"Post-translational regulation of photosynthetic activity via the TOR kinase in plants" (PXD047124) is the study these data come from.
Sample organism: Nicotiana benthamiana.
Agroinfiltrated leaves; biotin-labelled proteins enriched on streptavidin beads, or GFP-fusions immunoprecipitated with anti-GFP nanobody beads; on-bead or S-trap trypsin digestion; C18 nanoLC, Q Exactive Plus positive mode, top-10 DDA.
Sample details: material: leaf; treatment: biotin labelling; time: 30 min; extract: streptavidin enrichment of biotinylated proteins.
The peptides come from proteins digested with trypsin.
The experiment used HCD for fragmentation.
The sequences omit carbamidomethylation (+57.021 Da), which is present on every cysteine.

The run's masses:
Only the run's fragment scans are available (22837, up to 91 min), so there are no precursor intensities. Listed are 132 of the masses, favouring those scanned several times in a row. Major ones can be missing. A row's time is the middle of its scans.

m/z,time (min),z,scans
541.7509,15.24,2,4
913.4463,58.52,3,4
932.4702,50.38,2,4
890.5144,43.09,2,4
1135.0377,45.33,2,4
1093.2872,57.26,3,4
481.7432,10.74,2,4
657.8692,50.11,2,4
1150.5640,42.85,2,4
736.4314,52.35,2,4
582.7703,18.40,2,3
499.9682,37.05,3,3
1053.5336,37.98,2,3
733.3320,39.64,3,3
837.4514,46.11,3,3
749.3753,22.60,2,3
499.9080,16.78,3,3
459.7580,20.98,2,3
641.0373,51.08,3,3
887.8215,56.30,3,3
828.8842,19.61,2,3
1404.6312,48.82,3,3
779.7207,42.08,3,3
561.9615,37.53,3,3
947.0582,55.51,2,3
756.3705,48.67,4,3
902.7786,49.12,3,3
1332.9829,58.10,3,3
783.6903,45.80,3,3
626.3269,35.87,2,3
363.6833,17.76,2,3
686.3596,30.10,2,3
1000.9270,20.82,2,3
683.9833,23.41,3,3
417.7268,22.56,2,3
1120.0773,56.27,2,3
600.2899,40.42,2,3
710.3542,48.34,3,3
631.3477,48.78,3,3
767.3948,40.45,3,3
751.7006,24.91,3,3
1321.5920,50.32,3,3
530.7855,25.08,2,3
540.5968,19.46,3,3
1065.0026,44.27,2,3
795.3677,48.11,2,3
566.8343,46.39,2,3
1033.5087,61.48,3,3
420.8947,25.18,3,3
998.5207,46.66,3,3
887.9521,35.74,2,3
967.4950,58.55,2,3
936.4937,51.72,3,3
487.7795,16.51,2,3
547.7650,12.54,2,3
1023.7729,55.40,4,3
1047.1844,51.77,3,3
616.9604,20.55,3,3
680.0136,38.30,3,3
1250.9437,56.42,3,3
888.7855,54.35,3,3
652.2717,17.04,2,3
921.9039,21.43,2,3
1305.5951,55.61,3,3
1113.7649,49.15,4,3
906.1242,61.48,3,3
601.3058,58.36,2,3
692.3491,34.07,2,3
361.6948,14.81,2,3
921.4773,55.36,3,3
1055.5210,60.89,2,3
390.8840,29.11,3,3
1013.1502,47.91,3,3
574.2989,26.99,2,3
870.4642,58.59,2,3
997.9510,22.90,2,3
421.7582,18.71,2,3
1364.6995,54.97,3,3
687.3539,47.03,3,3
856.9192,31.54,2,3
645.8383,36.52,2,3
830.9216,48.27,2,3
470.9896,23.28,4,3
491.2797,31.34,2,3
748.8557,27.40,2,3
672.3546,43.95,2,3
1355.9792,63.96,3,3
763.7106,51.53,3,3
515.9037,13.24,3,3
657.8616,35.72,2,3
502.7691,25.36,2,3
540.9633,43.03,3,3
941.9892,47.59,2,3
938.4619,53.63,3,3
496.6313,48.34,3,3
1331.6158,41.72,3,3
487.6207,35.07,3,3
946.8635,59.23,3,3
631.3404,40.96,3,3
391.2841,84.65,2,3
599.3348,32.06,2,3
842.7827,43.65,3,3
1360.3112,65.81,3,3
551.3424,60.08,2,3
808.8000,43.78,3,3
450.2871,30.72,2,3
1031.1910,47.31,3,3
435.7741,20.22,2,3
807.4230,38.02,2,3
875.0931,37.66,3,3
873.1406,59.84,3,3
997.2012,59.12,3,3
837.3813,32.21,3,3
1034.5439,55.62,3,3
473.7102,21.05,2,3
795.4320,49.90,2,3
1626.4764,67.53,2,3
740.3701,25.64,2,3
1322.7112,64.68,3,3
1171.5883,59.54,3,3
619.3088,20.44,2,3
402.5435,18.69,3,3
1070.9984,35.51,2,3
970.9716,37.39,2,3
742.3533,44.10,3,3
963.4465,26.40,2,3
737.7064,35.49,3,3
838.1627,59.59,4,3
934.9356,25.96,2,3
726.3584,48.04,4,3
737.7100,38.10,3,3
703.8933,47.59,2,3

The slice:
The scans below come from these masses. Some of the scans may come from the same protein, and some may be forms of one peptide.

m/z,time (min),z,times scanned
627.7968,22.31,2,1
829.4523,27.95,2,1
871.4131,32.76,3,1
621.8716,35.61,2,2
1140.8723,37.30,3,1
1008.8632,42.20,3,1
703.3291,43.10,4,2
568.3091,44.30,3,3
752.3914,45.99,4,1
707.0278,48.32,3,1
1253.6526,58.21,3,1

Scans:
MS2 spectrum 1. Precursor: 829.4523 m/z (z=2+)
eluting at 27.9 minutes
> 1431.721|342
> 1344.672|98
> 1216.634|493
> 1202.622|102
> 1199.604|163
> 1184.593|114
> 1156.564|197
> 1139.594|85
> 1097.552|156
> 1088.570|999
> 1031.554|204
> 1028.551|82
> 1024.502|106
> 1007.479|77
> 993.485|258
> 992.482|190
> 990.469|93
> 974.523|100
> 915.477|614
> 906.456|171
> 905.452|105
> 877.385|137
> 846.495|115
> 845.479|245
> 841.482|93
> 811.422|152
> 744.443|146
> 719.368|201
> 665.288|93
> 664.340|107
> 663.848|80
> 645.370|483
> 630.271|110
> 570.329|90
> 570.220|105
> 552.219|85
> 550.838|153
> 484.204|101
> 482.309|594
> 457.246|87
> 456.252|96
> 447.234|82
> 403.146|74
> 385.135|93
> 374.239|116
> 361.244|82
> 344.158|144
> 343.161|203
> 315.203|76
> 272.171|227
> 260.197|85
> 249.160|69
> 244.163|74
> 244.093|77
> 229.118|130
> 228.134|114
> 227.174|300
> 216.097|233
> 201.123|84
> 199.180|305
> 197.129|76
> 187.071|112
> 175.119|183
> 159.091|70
Peptide candidates:
  ILSQQGGETVYPLPR (prob. 0.99)
Fragment ions:
* 1088.570 = y10
* 482.309 = y4
* 1216.634 = y11
* 645.370 = y5
* 1431.721 = y13
* 199.180 = a2
* 227.174 = b2
* 845.479 = y7
* 216.097 = int SQ
* 272.171 = y2
* 1031.554 = y9
* 175.119 = y1
* 1199.604 = y11-NH3
* 744.443 = y6
* 344.158 = int SQQ
* 187.071 = int GE
* 664.340 = y12-NH3^2
* 974.523 = y8
* 1344.672 = y12
* 570.329 = b5
* 201.123 = int LS
* 663.848 = y12-H2O^2
* 244.093 = int GGE

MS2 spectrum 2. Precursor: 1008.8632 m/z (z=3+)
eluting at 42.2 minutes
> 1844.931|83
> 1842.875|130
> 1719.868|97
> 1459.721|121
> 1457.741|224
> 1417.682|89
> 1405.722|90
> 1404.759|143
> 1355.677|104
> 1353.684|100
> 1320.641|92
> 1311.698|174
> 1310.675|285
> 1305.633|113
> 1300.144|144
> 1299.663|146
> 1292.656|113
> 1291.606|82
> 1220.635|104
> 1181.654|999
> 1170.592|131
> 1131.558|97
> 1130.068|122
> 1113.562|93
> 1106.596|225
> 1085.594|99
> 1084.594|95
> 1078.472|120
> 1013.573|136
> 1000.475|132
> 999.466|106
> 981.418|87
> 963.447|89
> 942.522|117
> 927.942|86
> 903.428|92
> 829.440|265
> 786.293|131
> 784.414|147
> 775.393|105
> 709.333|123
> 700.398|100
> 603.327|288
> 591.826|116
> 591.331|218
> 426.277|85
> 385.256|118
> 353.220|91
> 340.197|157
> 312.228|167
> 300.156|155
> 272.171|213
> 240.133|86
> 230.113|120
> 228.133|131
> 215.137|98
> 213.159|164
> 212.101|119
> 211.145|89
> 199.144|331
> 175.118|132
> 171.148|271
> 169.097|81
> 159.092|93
Peptide candidates:
  VVLNPNKPPM[Oxidation]QANFFEPAAIESIDIPR via the M+1 peak (prob. 0.85)
  VVLNPNKP[Oxidation]PMQANFFEPAAIESIDIPR via the M+1 peak (prob. 0.05)
  VVLNPNKPP[Oxidation]MQANFFEPAAIESIDIPR via the M+1 peak (prob. 0.05)
Fragment ions, assuming the first:
* 1181.654 = y11
* 199.144 = b2
* 1310.675 = y12
* 171.148 = a2
* 829.440 = y7
* 1106.596 = b10
* 1457.741 = y13
* 591.331 = y11^2
* 272.171 = y2
* 312.228 = b3
* 213.159 = int VL
* 340.197 = int PNK
* 1299.663 = y23^2
* 1013.573 = y9
* 175.118 = y1
* 228.133 = int LN
* 1130.068 = y20^2
* 212.101 = int NP
* 385.256 = y3
* 942.522 = y8
* 775.393 = b14-NH3^2
* 700.398 = y6
* 1085.594 = y10+i
* 1084.594 = y10
* 353.220 = int PAAI
* 211.145 = int IP
* 240.133 = int PAA
* 426.277 = b4
* 169.097 = int PA

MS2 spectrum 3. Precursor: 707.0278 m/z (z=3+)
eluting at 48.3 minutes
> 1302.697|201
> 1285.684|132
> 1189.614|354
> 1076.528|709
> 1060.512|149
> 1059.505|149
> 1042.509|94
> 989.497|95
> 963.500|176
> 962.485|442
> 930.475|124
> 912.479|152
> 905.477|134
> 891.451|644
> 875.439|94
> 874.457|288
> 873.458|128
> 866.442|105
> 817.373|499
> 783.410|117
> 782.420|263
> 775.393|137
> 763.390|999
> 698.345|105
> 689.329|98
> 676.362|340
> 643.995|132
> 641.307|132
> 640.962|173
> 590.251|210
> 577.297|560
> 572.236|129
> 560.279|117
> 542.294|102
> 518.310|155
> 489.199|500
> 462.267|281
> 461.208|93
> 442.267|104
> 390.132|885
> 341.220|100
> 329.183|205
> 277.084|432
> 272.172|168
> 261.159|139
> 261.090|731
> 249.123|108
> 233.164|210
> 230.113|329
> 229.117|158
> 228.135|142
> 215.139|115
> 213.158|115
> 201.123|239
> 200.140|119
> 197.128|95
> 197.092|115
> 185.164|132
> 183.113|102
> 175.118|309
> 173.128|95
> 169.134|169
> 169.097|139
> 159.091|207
Peptide candidates:
  [Acetyl]-AM[Oxidation]EVTQVLLNAQSVDSTVR (prob. 0.99)
Fragment ions:
* 763.390 = y7
* 390.132 = b3
* 261.090 = b2
* 1076.528 = y10
* 891.451 = y8
* 577.297 = y5
* 489.199 = b4
* 817.373 = b7
* 962.485 = y9
* 277.084 = int M[Oxidation]E
* 1189.614 = y11
* 676.362 = y6
* 230.113 = int TQ
* 175.118 = y1
* 462.267 = y4
* 201.123 = int VT
* 590.251 = b5
* 329.183 = int VTQ
* 1302.697 = y12
* 229.117 = int EV
* 1059.505 = y10-NH3
* 1060.512 = y10-NH3+i
* 228.135 = int QV
* 185.164 = int VL-CO
* 1285.684 = y12-NH3
* 572.236 = b5-H2O
* 200.140 = int QV-CO
* 197.092 = b2-CH4SO
* 213.158 = int VL
* 442.267 = int TQVL
* 183.113 = int VT-H2O
* 341.220 = int QVL
* 173.128 = int VT-CO
* 461.208 = a4

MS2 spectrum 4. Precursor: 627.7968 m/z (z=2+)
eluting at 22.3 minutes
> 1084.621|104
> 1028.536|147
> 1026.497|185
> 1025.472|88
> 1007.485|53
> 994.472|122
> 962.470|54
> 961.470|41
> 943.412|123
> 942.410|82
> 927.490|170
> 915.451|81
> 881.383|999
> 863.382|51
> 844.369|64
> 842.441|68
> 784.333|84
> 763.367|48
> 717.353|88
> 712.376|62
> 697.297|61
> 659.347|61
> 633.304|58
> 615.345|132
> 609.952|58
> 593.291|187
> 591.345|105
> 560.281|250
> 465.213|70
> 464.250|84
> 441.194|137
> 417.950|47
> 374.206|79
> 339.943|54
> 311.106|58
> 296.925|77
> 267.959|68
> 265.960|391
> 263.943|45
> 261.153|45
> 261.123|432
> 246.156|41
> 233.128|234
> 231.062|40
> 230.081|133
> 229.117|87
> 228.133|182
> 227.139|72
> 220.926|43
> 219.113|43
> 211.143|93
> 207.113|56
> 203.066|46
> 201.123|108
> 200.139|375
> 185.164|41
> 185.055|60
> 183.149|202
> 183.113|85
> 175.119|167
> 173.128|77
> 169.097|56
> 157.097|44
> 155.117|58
Peptide candidates:
  YPIPSTMCTGK (prob. 0.99)
Fragment ions:
* 881.383 = y8
* 261.123 = b2
* 233.128 = a2
* 441.194 = y8^2
* 994.472 = y9
* 784.333 = y7
* 374.206 = b3
* 465.213 = y4
* 659.347 = b6
* 697.297 = y6
* 863.382 = y8-H2O

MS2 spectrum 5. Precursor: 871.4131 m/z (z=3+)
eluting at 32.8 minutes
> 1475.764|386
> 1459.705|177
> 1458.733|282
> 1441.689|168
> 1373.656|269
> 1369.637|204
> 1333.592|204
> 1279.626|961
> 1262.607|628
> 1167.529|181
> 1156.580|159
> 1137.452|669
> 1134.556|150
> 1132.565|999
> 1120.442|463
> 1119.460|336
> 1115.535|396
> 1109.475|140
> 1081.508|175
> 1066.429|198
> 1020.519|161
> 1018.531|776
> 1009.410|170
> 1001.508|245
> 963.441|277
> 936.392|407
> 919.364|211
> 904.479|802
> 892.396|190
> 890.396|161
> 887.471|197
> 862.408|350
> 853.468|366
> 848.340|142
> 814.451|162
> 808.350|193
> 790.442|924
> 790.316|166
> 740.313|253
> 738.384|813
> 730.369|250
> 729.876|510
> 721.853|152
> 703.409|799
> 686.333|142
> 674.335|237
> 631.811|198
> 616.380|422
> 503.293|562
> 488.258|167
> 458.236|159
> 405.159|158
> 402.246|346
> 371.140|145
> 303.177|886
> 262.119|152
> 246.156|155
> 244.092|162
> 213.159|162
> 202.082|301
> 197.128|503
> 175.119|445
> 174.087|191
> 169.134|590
Peptide candidates:
  NSPFCTTNSGAPVFNNNSSLTVGAR (prob. 0.99)
Fragment ions:
* 1132.565 = y11
* 1279.626 = y12
* 790.442 = y8
* 303.177 = y3
* 738.384 = y14^2
* 904.479 = y9
* 703.409 = y7
* 1018.531 = y10
* 1137.452 = b11
* 1262.607 = y12-NH3
* 169.134 = int PV-CO
* 503.293 = y5
* 729.876 = y14-NH3^2
* 197.128 = int PV
* 1120.442 = b11-NH3
* 175.119 = y1
* 616.380 = y6
* 1115.535 = y11-NH3
* 1475.764 = y14
* 402.246 = y4
* 1119.460 = b11-H2O
* 202.082 = b2
* 1458.733 = y14-NH3
* 1001.508 = y10-NH3
* 1333.592 = b13
* 631.811 = y12-NH3^2
* 1066.429 = b10
* 887.471 = y9-NH3
* 174.087 = a2
* 1009.410 = b9
* 790.316 = b7-H2O
* 458.236 = int PVFN
* 405.159 = int PFC
* 246.156 = y2
* 262.119 = int FN

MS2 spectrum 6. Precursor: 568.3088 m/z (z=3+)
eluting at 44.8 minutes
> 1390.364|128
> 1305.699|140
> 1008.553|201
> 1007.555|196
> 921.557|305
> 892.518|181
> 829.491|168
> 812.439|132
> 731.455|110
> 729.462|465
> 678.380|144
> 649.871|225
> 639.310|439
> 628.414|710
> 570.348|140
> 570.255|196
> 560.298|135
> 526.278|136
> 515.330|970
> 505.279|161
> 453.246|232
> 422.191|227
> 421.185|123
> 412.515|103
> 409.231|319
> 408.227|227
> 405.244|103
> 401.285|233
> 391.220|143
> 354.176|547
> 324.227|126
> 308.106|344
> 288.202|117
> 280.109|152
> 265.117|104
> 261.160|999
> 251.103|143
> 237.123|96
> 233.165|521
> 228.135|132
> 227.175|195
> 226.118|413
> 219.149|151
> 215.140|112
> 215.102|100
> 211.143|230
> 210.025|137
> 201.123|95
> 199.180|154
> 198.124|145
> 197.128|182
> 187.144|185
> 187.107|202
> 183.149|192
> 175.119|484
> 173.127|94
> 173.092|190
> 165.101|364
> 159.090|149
Peptide candidates:
  ATPQQVADYTLNLLR (prob. 0.99)
Fragment ions:
* 515.330 = y4
* 628.414 = y5
* 354.176 = int PQQ
* 175.119 = y1
* 729.462 = y6
* 639.310 = int PQQVAD
* 401.285 = y3
* 453.246 = int PQQV
* 1008.553 = y8+i
* 1007.555 = y8
* 173.092 = b2
* 892.518 = y7
* 1305.699 = y11
* 288.202 = y2

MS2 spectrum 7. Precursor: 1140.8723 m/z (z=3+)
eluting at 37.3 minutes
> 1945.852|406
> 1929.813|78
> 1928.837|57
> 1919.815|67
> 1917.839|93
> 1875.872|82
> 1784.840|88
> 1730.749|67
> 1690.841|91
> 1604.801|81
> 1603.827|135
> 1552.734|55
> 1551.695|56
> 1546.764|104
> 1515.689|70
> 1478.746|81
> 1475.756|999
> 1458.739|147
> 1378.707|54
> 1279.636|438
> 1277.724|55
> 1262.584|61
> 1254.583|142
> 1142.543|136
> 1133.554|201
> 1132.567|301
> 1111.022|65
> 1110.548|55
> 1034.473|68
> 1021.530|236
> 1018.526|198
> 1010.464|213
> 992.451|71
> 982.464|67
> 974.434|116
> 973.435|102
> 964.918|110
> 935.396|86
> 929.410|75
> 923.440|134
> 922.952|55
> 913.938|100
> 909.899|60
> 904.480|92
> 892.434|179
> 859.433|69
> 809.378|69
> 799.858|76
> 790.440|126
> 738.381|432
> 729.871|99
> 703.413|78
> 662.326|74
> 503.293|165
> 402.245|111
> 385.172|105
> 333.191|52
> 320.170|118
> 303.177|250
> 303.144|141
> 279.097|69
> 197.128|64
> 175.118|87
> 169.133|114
Compared with scan 5, the neutral mass is about 808.38 Da heavier. The peaks in common include scan 5's y7, y8, y9, y10, y11, y12, y14 and y14^2. Moved by the same mass: that scan's b2 to 1010.464 (b9 here), b11 to 1945.852 (b18 here).
Peptide candidates:
  YRPSSAFNSPFCTTNSGAPVFNNNSSLTVGAR (prob. 0.99)
Fragment ions:
* 1475.756 = y14
* 1279.636 = y12
* 738.381 = y14^2
* 1945.852 = b18
* 1132.567 = y11
* 303.177 = y3
* 1010.464 = b9
* 1018.526 = y10
* 503.293 = y5
* 1458.739 = y14-NH3
* 1254.583 = b11
* 303.144 = b2-NH3
* 1603.827 = y16
* 923.440 = b8
* 790.440 = y8
* 320.170 = b2
* 169.133 = int PV-CO
* 402.245 = y4
* 964.918 = b18-NH3^2
* 973.435 = b18^2
* 729.871 = y14-NH3^2
* 1917.839 = a18
* 904.480 = y9
* 1690.841 = y17
* 175.118 = y1
* 703.413 = y7
* 799.858 = b14-H2O^2
* 662.326 = b6
* 992.451 = b9-H2O
* 1515.689 = b13
* 1730.749 = b15
* 197.128 = int PV
* 1928.837 = b18-NH3
* 1378.707 = y13

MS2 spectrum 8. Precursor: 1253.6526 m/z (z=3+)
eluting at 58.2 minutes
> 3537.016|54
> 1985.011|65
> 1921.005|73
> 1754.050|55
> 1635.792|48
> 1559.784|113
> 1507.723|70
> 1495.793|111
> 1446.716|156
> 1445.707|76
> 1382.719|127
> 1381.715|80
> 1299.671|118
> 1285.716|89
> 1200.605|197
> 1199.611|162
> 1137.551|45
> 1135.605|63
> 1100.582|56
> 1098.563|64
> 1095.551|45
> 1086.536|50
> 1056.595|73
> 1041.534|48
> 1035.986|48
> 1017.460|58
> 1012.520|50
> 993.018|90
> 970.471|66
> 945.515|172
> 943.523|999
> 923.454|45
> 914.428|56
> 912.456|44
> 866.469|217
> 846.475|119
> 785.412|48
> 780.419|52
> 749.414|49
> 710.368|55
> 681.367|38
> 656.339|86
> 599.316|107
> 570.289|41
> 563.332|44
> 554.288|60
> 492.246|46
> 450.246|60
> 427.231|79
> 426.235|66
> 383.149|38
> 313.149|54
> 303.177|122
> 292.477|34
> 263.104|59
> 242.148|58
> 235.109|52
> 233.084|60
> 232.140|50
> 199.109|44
Peptide candidates:
  AAGAGVTAGPIPEDFFQN[Deamidated]TISSLQVAASLPPPGTFLSK via the M+1 peak (prob. 0.35)
  AAGAGVTAGPIPEDFFQ[Deamidated]NTISSLQVAASLPPPGTFLSK via the M+1 peak (prob. 0.10)
  AAGAGVTAGPIPEDFFQNTISSLQVAASLPPPGTFLSK via the M+2 peak (prob. 0.10)
  AAGAGVTAGPIPEDFFQNTISSLQ[Deamidated]VAASLPPPGTFLSK via the M+1 peak (prob. 0.05)
Fragment ions, assuming the first:
* 943.523 = y9
* 866.469 = b11
* 945.515 = b12-H2O
* 1446.716 = y27^2
* 846.475 = y8
* 1495.793 = y15-NH3
* 599.316 = b8
* 1285.716 = y13
* 656.339 = b9
* 427.231 = b6
* 1056.595 = y10
* 263.104 = int DF
* 242.148 = int LQ
* 235.109 = int DF-CO
* 749.414 = y7

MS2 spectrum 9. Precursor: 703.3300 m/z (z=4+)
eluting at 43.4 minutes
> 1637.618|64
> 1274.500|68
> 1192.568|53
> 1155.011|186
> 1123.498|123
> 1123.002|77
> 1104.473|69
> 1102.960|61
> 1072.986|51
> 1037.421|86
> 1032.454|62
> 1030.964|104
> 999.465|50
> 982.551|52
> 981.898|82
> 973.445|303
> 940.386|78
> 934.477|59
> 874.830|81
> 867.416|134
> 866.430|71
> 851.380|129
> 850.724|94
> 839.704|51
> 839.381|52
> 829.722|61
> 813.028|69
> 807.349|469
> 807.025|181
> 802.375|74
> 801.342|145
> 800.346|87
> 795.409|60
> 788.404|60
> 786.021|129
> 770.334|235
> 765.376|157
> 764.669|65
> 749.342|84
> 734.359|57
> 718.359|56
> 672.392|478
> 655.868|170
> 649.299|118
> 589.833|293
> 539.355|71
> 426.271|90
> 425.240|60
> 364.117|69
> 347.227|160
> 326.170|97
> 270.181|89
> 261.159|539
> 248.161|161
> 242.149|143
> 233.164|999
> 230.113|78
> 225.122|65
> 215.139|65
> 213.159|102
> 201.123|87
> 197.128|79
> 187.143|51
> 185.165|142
Peptide candidates:
  LFIQTM[Oxidation]DPDHEDRFDFDPLDVTK (prob. 0.99)
Fragment ions:
* 233.164 = a2
* 261.159 = b2
* 672.392 = y6
* 973.445 = y16^2
* 770.334 = y19^3
* 1155.011 = y19^2
* 248.161 = y2
* 347.227 = y3
* 242.149 = int IQ
* 867.416 = y14^2
* 1123.498 = y19-CH4SO^2+i
* 649.299 = y16^3
* 1030.964 = y17^2
* 326.170 = int DPL
* 850.724 = y21^3
* 201.123 = int VT
* 230.113 = int QT
* 1123.002 = y19-CH4SO^2
* 813.028 = y20^3
* 364.117 = int TM[Oxidation]D
* 1104.473 = y18^2
* 425.240 = int PLDV
* 934.477 = y8
* 734.359 = y12^2

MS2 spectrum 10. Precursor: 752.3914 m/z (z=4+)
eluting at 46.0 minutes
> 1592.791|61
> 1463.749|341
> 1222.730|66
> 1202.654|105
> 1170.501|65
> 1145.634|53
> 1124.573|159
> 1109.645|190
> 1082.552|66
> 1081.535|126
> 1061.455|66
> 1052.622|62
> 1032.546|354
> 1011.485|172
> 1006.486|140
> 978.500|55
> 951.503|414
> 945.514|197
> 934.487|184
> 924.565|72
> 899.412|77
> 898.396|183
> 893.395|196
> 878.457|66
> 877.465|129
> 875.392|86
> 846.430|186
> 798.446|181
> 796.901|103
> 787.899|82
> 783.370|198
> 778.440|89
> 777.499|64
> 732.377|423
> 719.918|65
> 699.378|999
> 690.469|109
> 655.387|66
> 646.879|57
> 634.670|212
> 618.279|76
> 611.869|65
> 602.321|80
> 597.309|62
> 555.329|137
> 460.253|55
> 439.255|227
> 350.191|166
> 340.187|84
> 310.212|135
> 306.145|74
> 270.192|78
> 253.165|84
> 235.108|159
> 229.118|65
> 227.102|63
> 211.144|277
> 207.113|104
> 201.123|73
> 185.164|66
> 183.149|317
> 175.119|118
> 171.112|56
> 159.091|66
Peptide candidates:
  YAAISQDSGLVPIVEPEILLDGEHGIDR (prob. 0.99)
Fragment ions:
* 732.377 = y13^2
* 951.503 = y17^2
* 1463.749 = y13
* 439.255 = int PIVE
* 634.670 = y17^3
* 783.370 = y7
* 893.395 = b9
* 846.430 = y15^2
* 898.396 = y8
* 1011.485 = y9
* 235.108 = b2
* 1124.573 = y10
* 1006.486 = b10
* 310.212 = int LVP
* 175.119 = y1
* 207.113 = a2
* 796.901 = y14^2
* 875.392 = b9-H2O
* 340.187 = int PEI
* 787.899 = y14-H2O^2
* 602.321 = y16^3
* 306.145 = b3
* 597.309 = y5
* 1592.791 = y14
* 460.253 = y4
Likely also present: IRPPLISFQGISFVPGQIER (3+), giving b2 270.192, b6 690.469, y6 699.378, b7 777.499, y7 798.446, b8 924.565, y8 945.514, y9 1032.546, b9 1052.622, b10 1109.645, y10 1145.634, y11 1202.654, b11 1222.730

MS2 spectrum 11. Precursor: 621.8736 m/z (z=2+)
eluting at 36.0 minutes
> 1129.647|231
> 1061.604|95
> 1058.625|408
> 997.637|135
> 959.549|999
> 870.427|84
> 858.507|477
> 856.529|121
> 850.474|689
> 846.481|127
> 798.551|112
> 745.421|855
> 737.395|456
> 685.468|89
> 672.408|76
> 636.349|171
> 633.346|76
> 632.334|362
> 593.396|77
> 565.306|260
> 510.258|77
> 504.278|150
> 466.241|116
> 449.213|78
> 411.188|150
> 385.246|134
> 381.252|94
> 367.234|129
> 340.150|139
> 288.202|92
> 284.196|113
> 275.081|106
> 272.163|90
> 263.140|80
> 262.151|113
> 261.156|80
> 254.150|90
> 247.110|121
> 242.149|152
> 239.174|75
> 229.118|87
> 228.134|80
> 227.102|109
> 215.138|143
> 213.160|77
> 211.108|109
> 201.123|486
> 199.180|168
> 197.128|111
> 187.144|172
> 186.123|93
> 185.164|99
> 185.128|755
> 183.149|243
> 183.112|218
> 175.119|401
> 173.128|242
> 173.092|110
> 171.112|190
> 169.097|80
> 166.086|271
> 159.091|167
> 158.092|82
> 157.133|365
Peptide candidates:
  IAVTLLQEISR (prob. 0.99)
Fragment ions:
* 959.549 = y8
* 745.421 = y6
* 185.128 = b2
* 201.123 = int VT
* 858.507 = y7
* 1058.625 = y9
* 175.119 = y1
* 157.133 = a2
* 632.334 = y5
* 173.128 = int VT-CO
* 1129.647 = y10
* 183.112 = int VT-H2O
* 171.112 = int AV
* 187.144 = int TL-CO
* 242.149 = int LQ
* 504.278 = y4
* 215.138 = int TL
* 385.246 = b4
* 367.234 = b4-H2O
* 284.196 = b3
* 262.151 = y2
* 197.128 = int TL-H2O
* 272.163 = int AVT
* 254.150 = int AVT-H2O
* 158.092 = y1-NH3
* 593.396 = b6-H2O

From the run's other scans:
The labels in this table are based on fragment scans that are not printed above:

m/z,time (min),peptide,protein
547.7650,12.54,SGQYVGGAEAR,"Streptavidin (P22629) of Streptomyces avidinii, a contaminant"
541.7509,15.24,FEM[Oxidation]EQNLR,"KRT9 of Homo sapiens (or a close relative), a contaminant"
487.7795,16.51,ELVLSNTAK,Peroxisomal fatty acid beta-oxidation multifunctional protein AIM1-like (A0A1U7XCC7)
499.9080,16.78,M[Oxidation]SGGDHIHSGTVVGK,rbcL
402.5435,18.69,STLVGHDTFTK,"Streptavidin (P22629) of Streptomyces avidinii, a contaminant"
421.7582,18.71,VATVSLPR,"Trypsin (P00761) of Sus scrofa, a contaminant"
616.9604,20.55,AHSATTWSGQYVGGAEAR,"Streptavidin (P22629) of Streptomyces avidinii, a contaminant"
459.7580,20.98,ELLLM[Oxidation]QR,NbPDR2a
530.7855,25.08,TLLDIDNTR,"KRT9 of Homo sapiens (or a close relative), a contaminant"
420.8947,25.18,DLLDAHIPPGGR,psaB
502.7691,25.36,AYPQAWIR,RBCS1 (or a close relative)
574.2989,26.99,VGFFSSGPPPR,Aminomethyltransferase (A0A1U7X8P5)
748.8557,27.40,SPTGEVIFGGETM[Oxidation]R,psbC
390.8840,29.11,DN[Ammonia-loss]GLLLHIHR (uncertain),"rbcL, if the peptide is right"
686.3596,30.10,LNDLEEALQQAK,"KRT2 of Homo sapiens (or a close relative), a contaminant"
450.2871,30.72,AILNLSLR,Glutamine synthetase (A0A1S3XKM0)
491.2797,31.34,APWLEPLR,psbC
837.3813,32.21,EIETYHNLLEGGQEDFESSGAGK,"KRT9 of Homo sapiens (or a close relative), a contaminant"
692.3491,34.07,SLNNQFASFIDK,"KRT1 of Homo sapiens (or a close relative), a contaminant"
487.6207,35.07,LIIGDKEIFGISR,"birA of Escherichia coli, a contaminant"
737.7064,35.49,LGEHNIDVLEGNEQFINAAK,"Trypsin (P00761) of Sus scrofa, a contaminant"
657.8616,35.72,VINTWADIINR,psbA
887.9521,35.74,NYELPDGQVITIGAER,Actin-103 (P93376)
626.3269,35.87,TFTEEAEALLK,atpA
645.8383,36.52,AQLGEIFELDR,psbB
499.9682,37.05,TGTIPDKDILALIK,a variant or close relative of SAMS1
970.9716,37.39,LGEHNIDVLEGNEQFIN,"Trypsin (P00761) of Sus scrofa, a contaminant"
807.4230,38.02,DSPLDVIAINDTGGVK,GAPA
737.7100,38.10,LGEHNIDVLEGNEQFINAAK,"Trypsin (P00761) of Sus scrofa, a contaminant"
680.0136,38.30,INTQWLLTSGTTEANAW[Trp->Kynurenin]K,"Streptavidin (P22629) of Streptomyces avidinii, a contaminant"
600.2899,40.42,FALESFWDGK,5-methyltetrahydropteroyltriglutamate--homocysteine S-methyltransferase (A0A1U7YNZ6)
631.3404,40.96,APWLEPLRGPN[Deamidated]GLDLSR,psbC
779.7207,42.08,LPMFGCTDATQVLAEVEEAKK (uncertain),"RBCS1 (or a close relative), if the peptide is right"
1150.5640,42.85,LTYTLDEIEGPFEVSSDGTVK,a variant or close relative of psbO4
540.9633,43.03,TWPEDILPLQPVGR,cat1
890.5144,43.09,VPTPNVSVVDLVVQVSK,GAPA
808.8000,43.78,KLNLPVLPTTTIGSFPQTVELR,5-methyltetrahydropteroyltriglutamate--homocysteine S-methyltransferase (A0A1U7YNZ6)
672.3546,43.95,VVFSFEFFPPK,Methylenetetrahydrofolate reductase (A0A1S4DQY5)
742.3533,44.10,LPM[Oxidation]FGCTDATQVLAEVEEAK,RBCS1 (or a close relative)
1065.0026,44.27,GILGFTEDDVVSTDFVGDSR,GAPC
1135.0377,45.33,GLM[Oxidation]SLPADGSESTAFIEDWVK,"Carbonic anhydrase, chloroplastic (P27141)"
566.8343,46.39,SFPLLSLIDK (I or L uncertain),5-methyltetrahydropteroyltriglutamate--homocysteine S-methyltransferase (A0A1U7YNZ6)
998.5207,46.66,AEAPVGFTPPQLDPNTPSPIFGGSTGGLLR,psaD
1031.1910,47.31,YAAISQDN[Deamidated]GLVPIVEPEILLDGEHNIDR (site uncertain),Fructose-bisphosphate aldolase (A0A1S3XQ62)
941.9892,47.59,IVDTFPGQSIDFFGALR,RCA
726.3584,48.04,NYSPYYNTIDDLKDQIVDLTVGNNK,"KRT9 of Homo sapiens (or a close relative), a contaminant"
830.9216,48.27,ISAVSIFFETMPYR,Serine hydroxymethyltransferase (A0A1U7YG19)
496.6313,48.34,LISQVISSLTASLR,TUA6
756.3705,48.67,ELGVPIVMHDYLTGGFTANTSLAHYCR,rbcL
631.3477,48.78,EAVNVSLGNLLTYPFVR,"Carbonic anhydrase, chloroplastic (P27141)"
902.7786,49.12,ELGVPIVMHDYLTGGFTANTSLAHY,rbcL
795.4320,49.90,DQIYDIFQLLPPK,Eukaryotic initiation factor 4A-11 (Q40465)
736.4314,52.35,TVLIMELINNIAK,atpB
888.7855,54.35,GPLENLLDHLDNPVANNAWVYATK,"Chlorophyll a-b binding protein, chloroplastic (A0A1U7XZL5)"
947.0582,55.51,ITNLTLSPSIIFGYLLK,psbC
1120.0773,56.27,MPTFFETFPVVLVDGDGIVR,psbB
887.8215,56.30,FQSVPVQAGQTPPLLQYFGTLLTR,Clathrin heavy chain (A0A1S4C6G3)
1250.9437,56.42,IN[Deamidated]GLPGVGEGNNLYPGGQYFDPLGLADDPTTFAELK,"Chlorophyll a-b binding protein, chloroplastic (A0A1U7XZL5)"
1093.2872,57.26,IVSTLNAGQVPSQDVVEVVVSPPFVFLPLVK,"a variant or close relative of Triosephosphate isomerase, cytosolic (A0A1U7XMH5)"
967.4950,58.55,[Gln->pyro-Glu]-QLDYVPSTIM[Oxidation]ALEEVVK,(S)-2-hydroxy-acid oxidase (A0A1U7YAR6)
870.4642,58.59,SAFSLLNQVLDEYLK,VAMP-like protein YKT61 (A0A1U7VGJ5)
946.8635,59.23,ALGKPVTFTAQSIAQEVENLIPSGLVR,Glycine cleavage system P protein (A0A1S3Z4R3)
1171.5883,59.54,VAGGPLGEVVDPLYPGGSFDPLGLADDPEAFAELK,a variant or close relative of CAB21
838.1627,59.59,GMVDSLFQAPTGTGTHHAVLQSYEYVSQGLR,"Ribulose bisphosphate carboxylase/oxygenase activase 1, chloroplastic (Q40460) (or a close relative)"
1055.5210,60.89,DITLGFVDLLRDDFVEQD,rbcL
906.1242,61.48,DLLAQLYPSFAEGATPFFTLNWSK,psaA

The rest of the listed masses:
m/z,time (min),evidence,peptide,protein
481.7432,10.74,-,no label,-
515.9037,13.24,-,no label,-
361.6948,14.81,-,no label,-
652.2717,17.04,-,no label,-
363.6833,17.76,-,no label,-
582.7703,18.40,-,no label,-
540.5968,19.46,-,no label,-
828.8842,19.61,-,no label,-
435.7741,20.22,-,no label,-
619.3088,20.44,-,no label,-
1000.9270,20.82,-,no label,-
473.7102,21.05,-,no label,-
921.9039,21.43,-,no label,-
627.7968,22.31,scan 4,YPIPSTMCTGK,cat1
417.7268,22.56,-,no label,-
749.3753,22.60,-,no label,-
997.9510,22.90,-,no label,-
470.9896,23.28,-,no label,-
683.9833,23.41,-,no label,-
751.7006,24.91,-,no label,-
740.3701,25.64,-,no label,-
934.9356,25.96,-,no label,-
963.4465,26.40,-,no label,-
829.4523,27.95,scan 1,ILSQQGGETVYPLPR,Uncharacterized protein LOC104219443 (A0A1U7VU12)
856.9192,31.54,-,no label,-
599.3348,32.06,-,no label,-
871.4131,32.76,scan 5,NSPFCTTNSGAPVFNNNSSLTVGAR,cat1
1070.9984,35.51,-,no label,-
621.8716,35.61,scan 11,IAVTLLQEISR,Uncharacterized protein LOC104219443 (A0A1U7VU12)
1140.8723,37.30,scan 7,YRPSSAFNSPFCTTNSGAPVFNNNSSLTVGAR,cat1
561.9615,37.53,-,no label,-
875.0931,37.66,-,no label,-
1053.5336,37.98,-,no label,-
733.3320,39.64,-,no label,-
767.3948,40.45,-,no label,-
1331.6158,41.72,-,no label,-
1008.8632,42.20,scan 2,VVLNPNKPPM[Oxidation]QANFFEPAAIESIDIPR via the M+1 peak (site uncertain),Uncharacterized protein LOC104219443 (A0A1U7VU12)
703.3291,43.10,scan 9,LFIQTM[Oxidation]DPDHEDRFDFDPLDVTK,cat1
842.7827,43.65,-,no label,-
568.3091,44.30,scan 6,ATPQQVADYTLNLLR,a variant or close relative of Fructose-bisphosphate aldolase (A0A1S3XQ62)
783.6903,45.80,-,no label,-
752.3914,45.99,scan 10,YAAISQDSGLVPIVEPEILLDGEHGIDR,a variant or close relative of Fructose-bisphosphate aldolase (A0A1S3XQ62)
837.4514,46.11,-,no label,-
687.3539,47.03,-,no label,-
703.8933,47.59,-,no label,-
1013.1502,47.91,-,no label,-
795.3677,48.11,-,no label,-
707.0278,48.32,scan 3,[Acetyl]-AM[Oxidation]EVTQVLLNAQSVDSTVR,Importin subunit beta-1-like (A0A1U7X3B9)
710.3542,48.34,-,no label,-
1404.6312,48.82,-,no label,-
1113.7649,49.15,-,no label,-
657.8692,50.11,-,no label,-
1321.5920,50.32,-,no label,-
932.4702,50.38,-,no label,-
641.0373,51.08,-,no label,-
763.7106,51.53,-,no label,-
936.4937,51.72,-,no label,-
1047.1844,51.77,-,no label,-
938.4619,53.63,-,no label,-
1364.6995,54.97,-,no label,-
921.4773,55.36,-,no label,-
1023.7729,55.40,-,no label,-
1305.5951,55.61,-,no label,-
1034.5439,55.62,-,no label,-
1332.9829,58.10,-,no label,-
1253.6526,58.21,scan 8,AAGAGVTAGPIPEDFFQN[Deamidated]TISSLQVAASLPPPGTFLSK via the M+1 peak (only a guess),"Uncharacterized protein LOC104219443 (A0A1U7VU12), if the peptide is right"
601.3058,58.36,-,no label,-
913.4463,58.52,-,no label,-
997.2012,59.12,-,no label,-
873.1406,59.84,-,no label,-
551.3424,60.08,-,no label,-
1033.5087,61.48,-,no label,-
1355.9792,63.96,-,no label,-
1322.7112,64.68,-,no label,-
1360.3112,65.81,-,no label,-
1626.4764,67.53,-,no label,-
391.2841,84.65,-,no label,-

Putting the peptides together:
- Scans 1, 2 and 11: 3 peptides of Uncharacterized protein LOC104219443 (LOC104219443, A0A1U7VU12, Nicotiana sylvestris). These scans cover residues 276-317 and 1454-1464 of its 1616 residues. Scan 8 may belong here too.
- Scans 4, 5, 7 and 9: 4 peptides of Catalase (cat1, L0SS91, Nicotiana tabacum). These scans cover residues 6-37, 269-291 and 406-416 of its 492 residues.
- Scans 6 and 10: 2 peptides of Fructose-bisphosphate aldolase (LOC107767559, A0A1S3XQ62, Nicotiana tabacum) or of its close relatives.